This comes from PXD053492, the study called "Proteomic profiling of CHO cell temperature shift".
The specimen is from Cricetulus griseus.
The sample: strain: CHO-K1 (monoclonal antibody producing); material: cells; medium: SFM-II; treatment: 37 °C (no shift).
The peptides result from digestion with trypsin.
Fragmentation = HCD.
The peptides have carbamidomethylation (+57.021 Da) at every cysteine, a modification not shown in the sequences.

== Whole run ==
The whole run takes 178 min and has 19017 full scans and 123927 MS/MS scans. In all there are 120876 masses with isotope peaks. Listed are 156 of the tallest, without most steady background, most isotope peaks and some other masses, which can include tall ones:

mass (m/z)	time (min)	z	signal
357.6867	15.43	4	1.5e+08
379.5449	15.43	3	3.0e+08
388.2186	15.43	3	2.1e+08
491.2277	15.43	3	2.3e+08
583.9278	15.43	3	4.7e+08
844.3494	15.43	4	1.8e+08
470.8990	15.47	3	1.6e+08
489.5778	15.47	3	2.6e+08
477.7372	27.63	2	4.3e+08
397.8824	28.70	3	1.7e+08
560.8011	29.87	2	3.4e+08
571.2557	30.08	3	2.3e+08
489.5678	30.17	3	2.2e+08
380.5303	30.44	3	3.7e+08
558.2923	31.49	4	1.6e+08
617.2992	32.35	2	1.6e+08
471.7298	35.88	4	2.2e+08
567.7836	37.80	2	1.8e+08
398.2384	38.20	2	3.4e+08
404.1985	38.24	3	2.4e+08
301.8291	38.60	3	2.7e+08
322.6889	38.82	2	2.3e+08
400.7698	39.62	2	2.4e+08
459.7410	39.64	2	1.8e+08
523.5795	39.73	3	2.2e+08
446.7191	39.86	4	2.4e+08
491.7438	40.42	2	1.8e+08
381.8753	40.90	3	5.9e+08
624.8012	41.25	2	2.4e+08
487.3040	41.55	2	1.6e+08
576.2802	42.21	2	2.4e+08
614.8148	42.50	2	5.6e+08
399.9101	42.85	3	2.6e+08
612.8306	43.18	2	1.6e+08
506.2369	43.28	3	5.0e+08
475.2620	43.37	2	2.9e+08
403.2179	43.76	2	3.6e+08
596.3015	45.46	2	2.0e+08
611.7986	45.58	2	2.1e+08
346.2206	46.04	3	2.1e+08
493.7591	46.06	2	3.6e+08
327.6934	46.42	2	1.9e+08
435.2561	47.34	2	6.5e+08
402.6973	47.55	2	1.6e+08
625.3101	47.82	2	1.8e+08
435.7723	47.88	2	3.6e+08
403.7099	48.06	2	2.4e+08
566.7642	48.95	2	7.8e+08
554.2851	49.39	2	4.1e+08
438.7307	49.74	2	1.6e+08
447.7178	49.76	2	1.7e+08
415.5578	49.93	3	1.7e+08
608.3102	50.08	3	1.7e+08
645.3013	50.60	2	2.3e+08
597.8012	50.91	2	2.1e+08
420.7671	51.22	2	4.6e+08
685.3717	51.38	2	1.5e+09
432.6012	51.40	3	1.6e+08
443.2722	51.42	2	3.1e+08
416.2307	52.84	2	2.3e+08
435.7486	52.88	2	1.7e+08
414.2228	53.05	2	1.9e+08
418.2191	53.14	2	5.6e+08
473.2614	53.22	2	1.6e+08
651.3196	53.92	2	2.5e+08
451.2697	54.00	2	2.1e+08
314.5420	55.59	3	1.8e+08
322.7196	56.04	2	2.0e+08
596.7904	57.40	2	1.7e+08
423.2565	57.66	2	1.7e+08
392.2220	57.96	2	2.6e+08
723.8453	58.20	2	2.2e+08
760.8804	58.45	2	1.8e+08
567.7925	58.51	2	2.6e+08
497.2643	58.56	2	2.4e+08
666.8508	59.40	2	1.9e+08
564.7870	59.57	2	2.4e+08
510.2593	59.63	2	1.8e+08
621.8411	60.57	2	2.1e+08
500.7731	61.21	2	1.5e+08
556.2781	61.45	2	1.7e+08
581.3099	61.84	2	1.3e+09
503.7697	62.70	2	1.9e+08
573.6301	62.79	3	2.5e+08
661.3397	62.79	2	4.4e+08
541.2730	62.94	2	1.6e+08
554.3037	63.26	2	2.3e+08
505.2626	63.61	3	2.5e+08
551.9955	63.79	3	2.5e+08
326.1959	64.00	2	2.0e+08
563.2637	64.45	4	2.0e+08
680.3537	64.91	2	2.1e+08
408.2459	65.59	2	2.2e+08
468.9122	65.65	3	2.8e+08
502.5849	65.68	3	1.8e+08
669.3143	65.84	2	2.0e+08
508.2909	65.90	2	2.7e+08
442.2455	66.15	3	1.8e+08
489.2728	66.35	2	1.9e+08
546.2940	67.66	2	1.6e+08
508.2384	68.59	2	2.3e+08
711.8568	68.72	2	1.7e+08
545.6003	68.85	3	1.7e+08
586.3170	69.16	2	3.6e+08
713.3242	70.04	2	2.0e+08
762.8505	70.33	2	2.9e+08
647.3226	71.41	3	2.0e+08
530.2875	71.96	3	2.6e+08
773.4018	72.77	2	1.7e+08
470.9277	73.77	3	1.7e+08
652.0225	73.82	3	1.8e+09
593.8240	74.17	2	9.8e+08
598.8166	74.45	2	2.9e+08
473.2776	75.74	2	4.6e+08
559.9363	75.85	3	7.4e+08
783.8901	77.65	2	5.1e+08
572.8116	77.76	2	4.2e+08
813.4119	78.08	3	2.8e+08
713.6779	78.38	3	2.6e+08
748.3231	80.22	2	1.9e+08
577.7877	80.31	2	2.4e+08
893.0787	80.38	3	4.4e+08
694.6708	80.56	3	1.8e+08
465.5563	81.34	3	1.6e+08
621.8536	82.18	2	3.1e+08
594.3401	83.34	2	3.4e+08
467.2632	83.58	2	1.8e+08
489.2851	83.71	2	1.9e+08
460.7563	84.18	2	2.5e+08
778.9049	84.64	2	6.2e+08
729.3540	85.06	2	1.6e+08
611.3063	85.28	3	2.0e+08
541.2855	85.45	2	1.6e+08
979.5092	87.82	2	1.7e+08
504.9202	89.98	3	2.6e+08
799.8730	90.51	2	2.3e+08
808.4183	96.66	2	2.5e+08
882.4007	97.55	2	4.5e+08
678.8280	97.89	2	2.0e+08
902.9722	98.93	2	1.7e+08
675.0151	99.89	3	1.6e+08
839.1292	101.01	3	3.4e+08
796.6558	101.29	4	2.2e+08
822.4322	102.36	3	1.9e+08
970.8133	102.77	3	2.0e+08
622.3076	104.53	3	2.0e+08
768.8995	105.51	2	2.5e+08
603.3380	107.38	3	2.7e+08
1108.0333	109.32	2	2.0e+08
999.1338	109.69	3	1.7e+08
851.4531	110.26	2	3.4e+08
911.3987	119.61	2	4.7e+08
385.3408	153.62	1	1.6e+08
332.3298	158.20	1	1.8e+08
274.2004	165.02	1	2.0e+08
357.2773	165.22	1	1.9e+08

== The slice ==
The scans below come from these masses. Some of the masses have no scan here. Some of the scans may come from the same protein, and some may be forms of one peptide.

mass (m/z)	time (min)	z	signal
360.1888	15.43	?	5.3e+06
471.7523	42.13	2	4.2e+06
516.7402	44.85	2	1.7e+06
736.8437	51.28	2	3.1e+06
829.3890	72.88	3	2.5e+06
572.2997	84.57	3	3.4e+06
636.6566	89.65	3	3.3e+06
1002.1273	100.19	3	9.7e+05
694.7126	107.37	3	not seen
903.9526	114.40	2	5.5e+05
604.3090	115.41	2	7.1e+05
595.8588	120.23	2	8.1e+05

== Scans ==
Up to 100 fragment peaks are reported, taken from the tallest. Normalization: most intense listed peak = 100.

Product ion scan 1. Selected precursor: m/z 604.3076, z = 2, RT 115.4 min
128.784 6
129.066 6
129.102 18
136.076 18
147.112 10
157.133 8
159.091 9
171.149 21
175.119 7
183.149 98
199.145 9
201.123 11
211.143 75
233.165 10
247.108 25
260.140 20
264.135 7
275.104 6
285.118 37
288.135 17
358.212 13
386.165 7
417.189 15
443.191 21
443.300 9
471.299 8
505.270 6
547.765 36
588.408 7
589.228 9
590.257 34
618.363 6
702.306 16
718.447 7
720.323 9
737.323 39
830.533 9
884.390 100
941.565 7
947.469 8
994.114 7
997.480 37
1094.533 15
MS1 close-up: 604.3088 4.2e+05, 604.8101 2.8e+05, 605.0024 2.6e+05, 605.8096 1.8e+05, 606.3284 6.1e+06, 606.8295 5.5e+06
Ions assigned: 183.15 [a2]; 211.14 [b2]; 285.12 [y2]; 358.21 [int. PIF]; 386.17 [y3]; 443.19 [y4]; 443.30 [a4]; 471.30 [b4]; 547.77 [y9^2]; 590.26 [y5]; 618.36 [b5]; 737.32 [y6]; 884.39 [y7]; 997.48 [y8]; 1094.53 [y9]
Best match: LPIFFFGTHE (99%)
From: PC4 and SFRS1-interacting protein (Psip1, A0A061IJB5)

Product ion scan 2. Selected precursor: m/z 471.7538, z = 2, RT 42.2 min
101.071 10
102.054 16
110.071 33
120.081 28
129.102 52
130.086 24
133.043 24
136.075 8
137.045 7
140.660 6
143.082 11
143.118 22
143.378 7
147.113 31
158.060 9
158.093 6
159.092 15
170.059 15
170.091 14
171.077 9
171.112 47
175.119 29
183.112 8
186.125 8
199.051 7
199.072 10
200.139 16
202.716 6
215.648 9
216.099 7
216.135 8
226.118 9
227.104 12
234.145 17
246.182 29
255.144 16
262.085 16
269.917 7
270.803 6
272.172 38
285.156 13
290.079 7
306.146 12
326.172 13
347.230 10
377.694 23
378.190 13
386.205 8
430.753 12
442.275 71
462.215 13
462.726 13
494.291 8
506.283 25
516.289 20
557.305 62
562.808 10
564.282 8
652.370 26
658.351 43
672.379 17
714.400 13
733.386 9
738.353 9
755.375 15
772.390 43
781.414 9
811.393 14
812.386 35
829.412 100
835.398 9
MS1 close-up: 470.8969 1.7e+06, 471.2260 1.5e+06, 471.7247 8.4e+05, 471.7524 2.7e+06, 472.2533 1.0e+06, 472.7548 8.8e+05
Ions assigned: 143.12 [a2]; 158.09 [y1-NH3]; 171.11 [b2]; 175.12 [y1]; 216.10 [int. NT]; 255.14 [y2-NH3]; 272.17 [y2]; 285.16 [b3]; 377.69 [y7-H2O^2]; 378.19 [y7-NH3^2]; 386.21 [b4]; 442.28 [y4]; 557.31 [y5]; 658.35 [y6]; 755.38 [y7-NH3]; 772.39 [y7]; 811.39 [y8-H2O]; 812.39 [y8-NH3]; 829.41 [y8]
Best match: LGNTDGLPR (99%)
From: alpha-mannosidase (I79_003606, G3H0F1)

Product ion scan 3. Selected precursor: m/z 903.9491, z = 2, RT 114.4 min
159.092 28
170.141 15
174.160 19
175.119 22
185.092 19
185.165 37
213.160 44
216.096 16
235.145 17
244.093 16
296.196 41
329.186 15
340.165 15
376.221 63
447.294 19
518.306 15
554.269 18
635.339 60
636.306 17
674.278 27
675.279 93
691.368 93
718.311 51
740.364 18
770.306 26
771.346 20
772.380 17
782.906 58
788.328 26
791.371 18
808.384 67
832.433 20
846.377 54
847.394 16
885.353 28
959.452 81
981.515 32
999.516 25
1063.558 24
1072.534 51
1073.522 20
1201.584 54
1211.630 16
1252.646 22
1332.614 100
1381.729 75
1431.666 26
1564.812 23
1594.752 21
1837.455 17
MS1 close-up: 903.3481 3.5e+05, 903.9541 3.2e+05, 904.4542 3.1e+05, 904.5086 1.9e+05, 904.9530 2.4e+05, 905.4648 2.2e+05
Ions assigned: 175.12 [y1]; 185.17 [a2]; 213.16 [b2]; 376.22 [b3]; 718.31 [y6]; 846.38 [y7]; 959.45 [y8]; 1072.53 [y9]; 1201.58 [y10]; 1332.61 [y11]; 1431.67 [y12]; 1594.75 [y13]
Best match: VLYVMELLQNQDEGR (99%)
From: Enhancer of mRNA-decapping protein 4 (Edc4, A0A9J7FMR8)

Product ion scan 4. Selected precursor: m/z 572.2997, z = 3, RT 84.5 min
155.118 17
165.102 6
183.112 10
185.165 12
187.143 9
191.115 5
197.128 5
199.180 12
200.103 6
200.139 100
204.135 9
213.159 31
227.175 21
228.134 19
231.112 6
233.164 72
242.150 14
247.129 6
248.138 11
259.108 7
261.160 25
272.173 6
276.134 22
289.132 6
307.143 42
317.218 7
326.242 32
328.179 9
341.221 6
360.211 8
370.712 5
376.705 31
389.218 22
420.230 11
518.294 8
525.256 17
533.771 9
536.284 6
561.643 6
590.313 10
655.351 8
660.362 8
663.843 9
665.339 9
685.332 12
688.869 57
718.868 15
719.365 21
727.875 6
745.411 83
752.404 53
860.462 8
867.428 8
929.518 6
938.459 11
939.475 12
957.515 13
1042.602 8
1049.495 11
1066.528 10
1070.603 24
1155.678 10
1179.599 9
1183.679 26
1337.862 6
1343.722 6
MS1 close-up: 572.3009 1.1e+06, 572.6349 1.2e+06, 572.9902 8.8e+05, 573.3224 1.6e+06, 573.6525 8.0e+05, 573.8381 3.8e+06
Ions assigned: 204.14 [y2]; 233.16 [a2]; 261.16 [b2]; 317.22 [y3]; 328.18 [y6^2]; 376.71 [y7^2]; 389.22 [b3]; 518.29 [y5]; 525.26 [y10-NH3^2]; 533.77 [y10^2]; 536.28 [b4]; 590.31 [y11^2]; 655.35 [y6]; 663.84 [y12^2]; 718.87 [y13-H2O^2]; 719.37 [y13-NH3^2]; 727.88 [y13^2]; 752.40 [y7]; 867.43 [y8]; 938.46 [y9]; 1049.50 [y10-NH3]; 1066.53 [y10]; 1179.60 [y11]
Best match: LFQFLQADPHNSLGK (99%)
From: Enhancer of mRNA-decapping protein 4 (Edc4, A0A9J7FMR8)

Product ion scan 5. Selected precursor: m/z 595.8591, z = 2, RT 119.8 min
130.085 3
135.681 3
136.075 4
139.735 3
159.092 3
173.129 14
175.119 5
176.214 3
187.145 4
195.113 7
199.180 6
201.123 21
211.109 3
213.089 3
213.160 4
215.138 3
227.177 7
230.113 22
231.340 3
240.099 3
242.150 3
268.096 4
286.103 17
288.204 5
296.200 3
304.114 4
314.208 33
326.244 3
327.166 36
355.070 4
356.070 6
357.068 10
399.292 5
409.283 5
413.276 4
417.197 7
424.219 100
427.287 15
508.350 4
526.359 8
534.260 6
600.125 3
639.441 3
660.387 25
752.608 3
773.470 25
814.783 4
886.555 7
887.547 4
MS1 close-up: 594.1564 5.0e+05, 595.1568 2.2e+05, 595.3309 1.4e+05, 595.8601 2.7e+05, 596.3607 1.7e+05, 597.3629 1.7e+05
Ions assigned: 173.13 [a2]; 195.11 [int. PP]; 199.18 [int. LL-CO]; 201.12 [b2]; 213.09 [y2-NH3]; 213.16 [int. LV]; 227.18 [int. LL]; 230.11 [y2]; 242.15 [int. LQ]; 296.20 [b3-H2O]; 314.21 [b3]; 326.24 [int. LLV]; 327.17 [y3]; 399.29 [a4]; 409.28 [b4-H2O]; 424.22 [y4]; 427.29 [b4]; 508.35 [b5-H2O]; 526.36 [b5]; 639.44 [b6]
Best match: SLLLVLQPPPN (99%)
From: alpha-mannosidase (I79_003606, G3H0F1)

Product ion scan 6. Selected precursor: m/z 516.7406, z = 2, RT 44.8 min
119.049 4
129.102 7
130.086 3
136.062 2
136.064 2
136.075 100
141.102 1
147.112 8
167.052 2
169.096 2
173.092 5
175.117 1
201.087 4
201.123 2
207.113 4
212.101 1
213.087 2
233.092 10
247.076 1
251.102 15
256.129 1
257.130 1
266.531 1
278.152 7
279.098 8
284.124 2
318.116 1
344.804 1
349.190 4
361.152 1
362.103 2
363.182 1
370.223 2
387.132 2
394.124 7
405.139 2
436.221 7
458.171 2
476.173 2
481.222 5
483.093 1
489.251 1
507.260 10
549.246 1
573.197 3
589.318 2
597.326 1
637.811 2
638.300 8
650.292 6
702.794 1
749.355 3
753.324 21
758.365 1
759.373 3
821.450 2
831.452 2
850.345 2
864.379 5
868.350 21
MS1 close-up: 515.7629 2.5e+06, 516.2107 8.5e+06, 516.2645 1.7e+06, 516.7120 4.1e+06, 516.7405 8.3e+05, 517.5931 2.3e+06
Ions assigned: 141.10 [a2]; 169.10 [b2]; 175.12 [y1]; 256.13 [a3]; 284.12 [b3]; 363.18 [y3]; 481.22 [y9^2]; 549.25 [y5]; 650.29 [y6]; 749.36 [y7]; 864.38 [y8]
Best match: APDVTADMGR (90%)
From: alpha-mannosidase (I79_003606, G3H0F1)
Apparently also in the isolation window: YDDMASAMK [z=2] - 147.11 [y1]; 278.15 [y2]; 279.10 [b2]; 349.19 [y3]; 394.12 [b3]; 436.22 [y4]; 507.26 [y5]; 638.30 [y6]; 753.32 [y7]; 868.35 [y8]

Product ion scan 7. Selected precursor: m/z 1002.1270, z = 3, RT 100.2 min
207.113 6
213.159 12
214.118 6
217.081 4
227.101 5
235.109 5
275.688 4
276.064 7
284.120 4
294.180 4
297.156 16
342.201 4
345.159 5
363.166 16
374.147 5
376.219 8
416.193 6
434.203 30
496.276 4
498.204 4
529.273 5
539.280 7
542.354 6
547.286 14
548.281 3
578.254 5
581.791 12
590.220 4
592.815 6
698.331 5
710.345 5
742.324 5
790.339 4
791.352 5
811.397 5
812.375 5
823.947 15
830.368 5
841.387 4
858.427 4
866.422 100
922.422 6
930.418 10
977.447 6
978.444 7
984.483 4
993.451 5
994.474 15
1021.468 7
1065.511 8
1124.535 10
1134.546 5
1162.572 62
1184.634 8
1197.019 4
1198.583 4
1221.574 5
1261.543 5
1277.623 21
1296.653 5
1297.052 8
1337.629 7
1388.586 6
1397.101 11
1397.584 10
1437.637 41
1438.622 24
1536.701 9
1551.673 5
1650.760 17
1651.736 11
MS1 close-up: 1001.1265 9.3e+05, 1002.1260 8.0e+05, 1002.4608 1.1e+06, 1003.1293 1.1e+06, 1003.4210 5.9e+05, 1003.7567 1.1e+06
Ions assigned: 207.11 [a2]; 214.12 [int. VN]; 227.10 [int. PE]; 235.11 [b2]; 276.06 [int. CD]; 297.16 [int. PAQ]; 345.16 [b3-H2O]; 363.17 [b3]; 374.15 [int. NQM]; 376.22 [y4]; 416.19 [b4-H2O]; 434.20 [b4]; 529.27 [b5-H2O]; 539.28 [y5]; 547.29 [b5]; 581.79 [y11^2]; 710.35 [b6]; 811.40 [b7]; 866.42 [y8]; 977.45 [y9-NH3]; 978.44 [y9-NH3 isotope]; 994.47 [y9]; 1065.51 [y10]; 1124.54 [b10]; 1162.57 [y11]; 1337.63 [b12-NH3]; 1437.64 [y13]; 1536.70 [y14]; 1650.76 [y15]
Best match: SFQALYTANQMVNVCDPAQPETYSAAK (99%)
From: alpha-mannosidase (I79_003606, G3H0F1)

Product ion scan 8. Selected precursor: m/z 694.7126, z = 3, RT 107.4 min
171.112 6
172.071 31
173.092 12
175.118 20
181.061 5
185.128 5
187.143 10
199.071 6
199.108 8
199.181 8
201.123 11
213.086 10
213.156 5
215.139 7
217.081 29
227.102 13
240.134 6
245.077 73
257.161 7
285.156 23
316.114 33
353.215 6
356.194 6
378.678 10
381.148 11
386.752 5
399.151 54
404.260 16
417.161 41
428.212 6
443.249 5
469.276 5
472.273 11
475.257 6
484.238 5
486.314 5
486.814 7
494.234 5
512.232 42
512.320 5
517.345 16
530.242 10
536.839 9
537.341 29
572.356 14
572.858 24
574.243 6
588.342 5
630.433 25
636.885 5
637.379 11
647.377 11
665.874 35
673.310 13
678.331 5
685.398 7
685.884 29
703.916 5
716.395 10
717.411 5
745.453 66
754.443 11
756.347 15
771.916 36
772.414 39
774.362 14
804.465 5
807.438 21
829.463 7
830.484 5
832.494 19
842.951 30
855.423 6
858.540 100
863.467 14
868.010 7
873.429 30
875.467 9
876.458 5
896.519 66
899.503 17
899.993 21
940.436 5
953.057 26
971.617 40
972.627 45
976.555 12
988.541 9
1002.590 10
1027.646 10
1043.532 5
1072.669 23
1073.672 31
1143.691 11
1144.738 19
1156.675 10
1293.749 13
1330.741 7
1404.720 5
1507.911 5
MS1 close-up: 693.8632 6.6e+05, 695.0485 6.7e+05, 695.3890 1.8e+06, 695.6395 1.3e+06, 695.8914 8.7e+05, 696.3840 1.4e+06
Ions assigned: 172.07 [b2]; 175.12 [y1]; 257.16 [a3]; 285.16 [b3]; 469.28 [b5]; 475.26 [y4]; 588.34 [y5]; 665.87 [y11^2]; 716.40 [y6]; 771.92 [y13^2]; 772.41 [y13^2 isotope]; 807.44 [y14^2]; 842.95 [y15^2]; 863.47 [y7]; 899.50 [y16^2]; 976.56 [y8]; 1330.74 [y11]
Best match: GNIIAAPDPEKLFQLTQAR (99%)
From: alpha-mannosidase (I79_003606, G3H0F1)
Apparently also in the isolation window: SKDDQVTVIGAGVTLHEALAAAELLKK [z=4] - 574.24 [b5]; 673.31 [b6]; 774.36 [b7]; 873.43 [b8]; 1027.65 [y10]; 1043.53 [b10]; 1293.75 [y12]

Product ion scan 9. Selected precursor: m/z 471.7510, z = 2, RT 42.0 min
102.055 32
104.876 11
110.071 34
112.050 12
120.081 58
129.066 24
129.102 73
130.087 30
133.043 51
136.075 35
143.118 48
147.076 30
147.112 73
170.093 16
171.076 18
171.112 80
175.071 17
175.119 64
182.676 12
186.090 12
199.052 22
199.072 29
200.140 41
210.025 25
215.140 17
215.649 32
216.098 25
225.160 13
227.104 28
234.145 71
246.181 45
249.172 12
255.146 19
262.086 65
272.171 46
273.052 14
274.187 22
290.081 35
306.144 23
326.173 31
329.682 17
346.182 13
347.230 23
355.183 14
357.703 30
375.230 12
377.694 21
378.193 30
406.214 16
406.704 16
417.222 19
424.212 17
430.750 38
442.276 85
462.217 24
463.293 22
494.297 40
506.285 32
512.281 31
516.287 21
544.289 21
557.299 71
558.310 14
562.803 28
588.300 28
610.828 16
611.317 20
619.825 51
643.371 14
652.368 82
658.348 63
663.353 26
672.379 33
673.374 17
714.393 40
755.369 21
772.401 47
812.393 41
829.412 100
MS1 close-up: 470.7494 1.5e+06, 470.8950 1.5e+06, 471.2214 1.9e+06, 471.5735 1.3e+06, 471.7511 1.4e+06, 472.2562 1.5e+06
The same precursor as scan 2 and at about the same time. The peaks in common include scan 2's b2, y1, y2, y4, y5, y6, y7 and y8.
Ions assigned: 143.12 [a2]; 171.11 [b2]; 175.12 [y1]; 255.15 [y2-NH3]; 272.17 [y2]; 329.68 [y6^2]; 377.69 [y7-H2O^2]; 378.19 [y7-NH3^2]; 406.70 [y8-NH3^2]; 442.28 [y4]; 557.30 [y5]; 658.35 [y6]; 755.37 [y7-NH3]; 772.40 [y7]; 812.39 [y8-NH3]; 829.41 [y8]
Best match: LGNTDGLPR (99%)
From: alpha-mannosidase (I79_003606, G3H0F1)

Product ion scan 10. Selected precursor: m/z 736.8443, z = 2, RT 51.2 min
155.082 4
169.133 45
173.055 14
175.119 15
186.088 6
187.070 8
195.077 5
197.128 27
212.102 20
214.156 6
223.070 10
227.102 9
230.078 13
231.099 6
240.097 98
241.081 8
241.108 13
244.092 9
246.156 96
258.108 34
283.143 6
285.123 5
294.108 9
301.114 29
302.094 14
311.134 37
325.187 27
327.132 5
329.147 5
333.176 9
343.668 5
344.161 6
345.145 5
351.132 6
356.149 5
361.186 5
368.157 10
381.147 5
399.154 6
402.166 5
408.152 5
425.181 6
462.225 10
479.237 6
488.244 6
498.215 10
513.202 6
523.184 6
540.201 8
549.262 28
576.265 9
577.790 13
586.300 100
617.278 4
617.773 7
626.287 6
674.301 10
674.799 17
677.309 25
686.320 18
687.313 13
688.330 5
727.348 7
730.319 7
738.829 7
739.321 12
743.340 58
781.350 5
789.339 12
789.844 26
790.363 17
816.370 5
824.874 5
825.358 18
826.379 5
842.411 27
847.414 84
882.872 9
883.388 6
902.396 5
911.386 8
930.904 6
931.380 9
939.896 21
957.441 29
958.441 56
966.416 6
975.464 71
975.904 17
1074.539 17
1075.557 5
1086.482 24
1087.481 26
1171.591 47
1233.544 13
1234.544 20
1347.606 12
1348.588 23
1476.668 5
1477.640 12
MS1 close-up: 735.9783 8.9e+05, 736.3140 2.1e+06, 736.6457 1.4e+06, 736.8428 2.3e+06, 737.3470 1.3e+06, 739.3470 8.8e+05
Ions assigned: 173.06 [b2]; 301.11 [int. NEG]; 302.09 [b3]; 325.19 [int. PVQ]; 333.18 [y3]; 381.15 [b4-H2O]; 399.15 [b4]; 462.23 [y4]; 479.24 [y9-H2O^2]; 488.24 [y9^2]; 498.22 [b5]; 576.27 [y5]; 577.79 [y11-NH3^2]; 586.30 [y11^2]; 626.29 [b6]; 677.31 [y6]; 847.41 [y8]; 958.44 [y9-NH3]; 975.46 [y9]; 1074.54 [y10]; 1171.59 [y11]
Best match: DGEPVQGLTNEGEK (99%)
From: alpha-mannosidase (I79_003606, G3H0F1)
Apparently also in the isolation window: EQAGGDATENFEDVGHSTDAR [z=3] - 175.12 [y1]; 246.16 [y2]; 258.11 [b2]; 329.15 [b3]; 361.19 [y3]; 549.26 [y5]; 686.32 [y6]; 743.34 [y7]; 842.41 [y8]; 957.44 [y9]; 1086.48 [y10]; 1233.54 [y11]

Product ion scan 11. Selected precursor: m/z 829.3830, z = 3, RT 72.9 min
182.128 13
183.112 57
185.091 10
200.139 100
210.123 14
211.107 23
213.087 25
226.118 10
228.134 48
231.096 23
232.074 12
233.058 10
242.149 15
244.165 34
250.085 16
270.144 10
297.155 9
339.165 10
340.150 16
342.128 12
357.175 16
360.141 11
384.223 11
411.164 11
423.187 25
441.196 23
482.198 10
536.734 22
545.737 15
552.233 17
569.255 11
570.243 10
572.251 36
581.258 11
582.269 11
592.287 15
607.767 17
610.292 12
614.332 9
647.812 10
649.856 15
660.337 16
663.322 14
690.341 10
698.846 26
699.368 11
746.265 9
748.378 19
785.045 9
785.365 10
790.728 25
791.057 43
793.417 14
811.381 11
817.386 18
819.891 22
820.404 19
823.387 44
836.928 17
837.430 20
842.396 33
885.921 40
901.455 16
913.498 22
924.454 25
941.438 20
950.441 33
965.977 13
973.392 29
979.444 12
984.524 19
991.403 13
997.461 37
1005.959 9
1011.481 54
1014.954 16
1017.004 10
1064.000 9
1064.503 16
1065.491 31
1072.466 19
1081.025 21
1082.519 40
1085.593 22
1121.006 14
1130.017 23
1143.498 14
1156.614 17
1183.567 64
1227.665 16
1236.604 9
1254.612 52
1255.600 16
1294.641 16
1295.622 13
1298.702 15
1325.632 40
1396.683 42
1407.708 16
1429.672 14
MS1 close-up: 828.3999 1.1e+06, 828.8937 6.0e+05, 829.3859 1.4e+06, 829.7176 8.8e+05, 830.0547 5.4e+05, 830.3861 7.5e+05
Ions assigned: 200.14 [a2]; 210.12 [b2-H2O]; 211.11 [b2-NH3]; 213.09 [int. ET-H2O]; 228.13 [b2]; 231.10 [int. ET]; 242.15 [int. VAA]; 244.17 [y2]; 339.17 [b3-H2O]; 340.15 [b3-NH3]; 342.13 [int. ETE-H2O]; 357.18 [b3]; 360.14 [int. ETE]; 384.22 [y4-H3PO4]; 411.16 [y3]; 441.20 [b4-NH3]; 482.20 [y4]; 569.26 [b5-H2O]; 570.24 [b5-NH3]; 592.29 [y11^2]; 610.29 [y5]; 614.33 [y13-H3PO4^2]; 649.86 [y14-H3PO4^2]; 663.32 [y13^2]; 690.34 [y14-NH3^2]; 698.85 [y14^2]; 748.38 [y15^2]; 793.42 [y17-H3PO4^2]; 820.40 [y7-NH3]; 823.39 [parent-H2O^3]; 836.93 [y18-H3PO4^2]; 837.43 [y7]; 842.40 [y17^2]; 885.92 [y18^2]; 901.46 [y19-H3PO4^2]; 913.50 [y9-H3PO4]; 924.45 [y8]; 941.44 [y19-H2O^2]; 950.44 [y19^2]; 965.98 [y20-H3PO4^2]; 973.39 [b9-H2O]; 991.40 [b9]; 1005.96 [y20-H2O^2]; 1011.48 [y9]; 1014.95 [y20^2]; 1064.50 [y10-H2O]; 1065.49 [y21^2]; 1072.47 [b10-H2O]; 1081.03 [y22-H3PO4^2]; 1082.52 [y10]; 1085.59 [y11-H3PO4]; 1121.01 [y22-H2O^2]; 1130.02 [y22^2]; 1143.50 [b11-H2O]; 1156.61 [y12-H3PO4]; 1183.57 [y11]; 1227.67 [y13-H3PO4]; 1236.60 [y12-H2O]; 1254.61 [y12]; 1298.70 [y14-H3PO4]; 1325.63 [y13]; 1396.68 [y14]
Best match: QVETEESGMVAAATASSNLKAS(ph)PK (98%)
From: PC4 and SFRS1-interacting protein (Psip1, A0A061IJB5)

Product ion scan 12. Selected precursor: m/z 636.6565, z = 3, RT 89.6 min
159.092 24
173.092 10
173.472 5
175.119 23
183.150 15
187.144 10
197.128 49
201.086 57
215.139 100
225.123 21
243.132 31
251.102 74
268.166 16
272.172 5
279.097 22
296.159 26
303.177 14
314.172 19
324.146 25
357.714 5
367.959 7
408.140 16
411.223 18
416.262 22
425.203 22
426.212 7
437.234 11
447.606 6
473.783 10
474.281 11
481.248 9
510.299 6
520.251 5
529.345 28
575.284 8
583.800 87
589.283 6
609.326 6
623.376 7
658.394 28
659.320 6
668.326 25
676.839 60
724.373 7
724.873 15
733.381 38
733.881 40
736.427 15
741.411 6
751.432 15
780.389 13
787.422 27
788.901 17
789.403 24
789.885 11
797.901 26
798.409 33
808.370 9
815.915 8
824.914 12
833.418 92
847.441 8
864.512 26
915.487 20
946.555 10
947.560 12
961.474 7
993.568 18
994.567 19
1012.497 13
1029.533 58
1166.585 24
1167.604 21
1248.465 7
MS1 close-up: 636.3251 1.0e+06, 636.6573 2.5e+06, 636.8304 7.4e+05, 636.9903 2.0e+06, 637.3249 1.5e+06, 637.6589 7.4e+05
Ions assigned: 159.09 [immonium W]; 173.09 [int. AE-CO]; 175.12 [y1]; 201.09 [int. AE]; 215.14 [a2]; 225.12 [b2-H2O]; 243.13 [b2]; 296.16 [b3-H2O]; 303.18 [y2]; 314.17 [b3]; 324.15 [int. WH]; 416.26 [y3]; 425.20 [b4-H2O]; 529.35 [y4]; 575.28 [y9-NH3^2]; 583.80 [y9^2]; 658.39 [y5]; 668.33 [y10-NH3^2]; 676.84 [y10^2]; 724.37 [b6-H2O]; 724.87 [y11-NH3^2]; 733.38 [y11^2]; 733.88 [y11^2 isotope]; 787.42 [y6]; 788.90 [y12-H2O^2]; 789.40 [y12-H2O^2 isotope]; 797.90 [y12^2]; 798.41 [y12^2 isotope]; 824.91 [y13-NH3^2]; 833.42 [y13^2]; 915.49 [y7]; 1012.50 [y8-NH3]; 1029.53 [y8]; 1166.59 [y9]
Best match: ELAELWHNQEELLQR (99%)
From: Enhancer of mRNA-decapping protein 4 (Edc4, A0A9J7FMR8)

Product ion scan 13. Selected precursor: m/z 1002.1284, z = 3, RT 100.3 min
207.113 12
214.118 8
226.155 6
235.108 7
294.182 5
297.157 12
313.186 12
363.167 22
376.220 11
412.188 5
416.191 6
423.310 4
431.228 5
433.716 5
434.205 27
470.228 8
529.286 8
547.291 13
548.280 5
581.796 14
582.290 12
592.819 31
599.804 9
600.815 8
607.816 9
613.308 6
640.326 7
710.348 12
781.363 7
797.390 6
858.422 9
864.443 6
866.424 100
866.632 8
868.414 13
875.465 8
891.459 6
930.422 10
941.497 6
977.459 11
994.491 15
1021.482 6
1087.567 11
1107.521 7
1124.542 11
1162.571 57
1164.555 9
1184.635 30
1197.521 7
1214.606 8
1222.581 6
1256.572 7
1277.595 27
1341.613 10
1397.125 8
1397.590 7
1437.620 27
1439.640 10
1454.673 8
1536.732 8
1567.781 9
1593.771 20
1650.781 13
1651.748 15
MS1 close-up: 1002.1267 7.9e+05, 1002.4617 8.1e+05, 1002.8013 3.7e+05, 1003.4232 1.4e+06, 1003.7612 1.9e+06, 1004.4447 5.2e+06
The same precursor as scan 7 and at about the same time. Recurring here: scan 7's b6, b10, y4, y8, y9, y11, y11^2 and y13.
Ions assigned: 207.11 [a2]; 214.12 [int. VN]; 235.11 [b2]; 297.16 [int. PAQ]; 313.19 [int. QAL]; 363.17 [b3]; 376.22 [y4]; 416.19 [b4-H2O]; 433.72 [y8^2]; 434.21 [b4]; 529.29 [b5-H2O]; 547.29 [b5]; 581.80 [y11^2]; 640.33 [y6]; 710.35 [b6]; 866.42 [y8]; 977.46 [y9-NH3]; 994.49 [y9]; 1107.52 [b10-NH3]; 1124.54 [b10]; 1162.57 [y11]; 1277.60 [y12]; 1437.62 [y13]; 1567.78 [b14]
Best match: SFQALYTANQMVNVCDPAQPETYSAAK (99%)
From: alpha-mannosidase (I79_003606, G3H0F1)

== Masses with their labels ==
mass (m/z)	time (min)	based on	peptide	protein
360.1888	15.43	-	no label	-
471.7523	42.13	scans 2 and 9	LGNTDGLPR	alpha-mannosidase (G3H0F1)
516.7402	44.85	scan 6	APDVTADMGR	alpha-mannosidase (G3H0F1)
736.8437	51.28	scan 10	DGEPVQGLTNEGEK	alpha-mannosidase (G3H0F1)
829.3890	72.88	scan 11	QVETEESGMVAAATASSNLKAS(ph)PK	Psip1
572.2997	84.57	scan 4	LFQFLQADPHNSLGK	Edc4
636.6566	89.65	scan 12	ELAELWHNQEELLQR	Edc4
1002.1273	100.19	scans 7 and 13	SFQALYTANQMVNVCDPAQPETYSAAK	alpha-mannosidase (G3H0F1)
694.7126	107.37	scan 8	GNIIAAPDPEKLFQLTQAR	alpha-mannosidase (G3H0F1)
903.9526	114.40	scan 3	VLYVMELLQNQDEGR	Edc4
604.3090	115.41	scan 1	LPIFFFGTHE	Psip1
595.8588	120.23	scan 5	SLLLVLQPPPN	alpha-mannosidase (G3H0F1)

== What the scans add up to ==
- Scans 1 and 11: 2 peptides of PC4 and SFRS1-interacting protein (Psip1, A0A061IJB5). These scans cover residues 40-49 and 155-178 of its 529 residues.
- Scans 2, 5, 6, 7, 8, 9, 10 and 13: 6 peptides of alpha-mannosidase (I79_003606, G3H0F1). These scans cover residues 138-151, 185-203, 235-261, 505-513, 918-927 and 1083-1093 of its 1093 residues.
- Scans 3, 4 and 12: 3 peptides of Enhancer of mRNA-decapping protein 4 (Edc4, A0A9J7FMR8). These scans cover residues 430-444, 979-993 and 1388-1402 of its 1420 residues.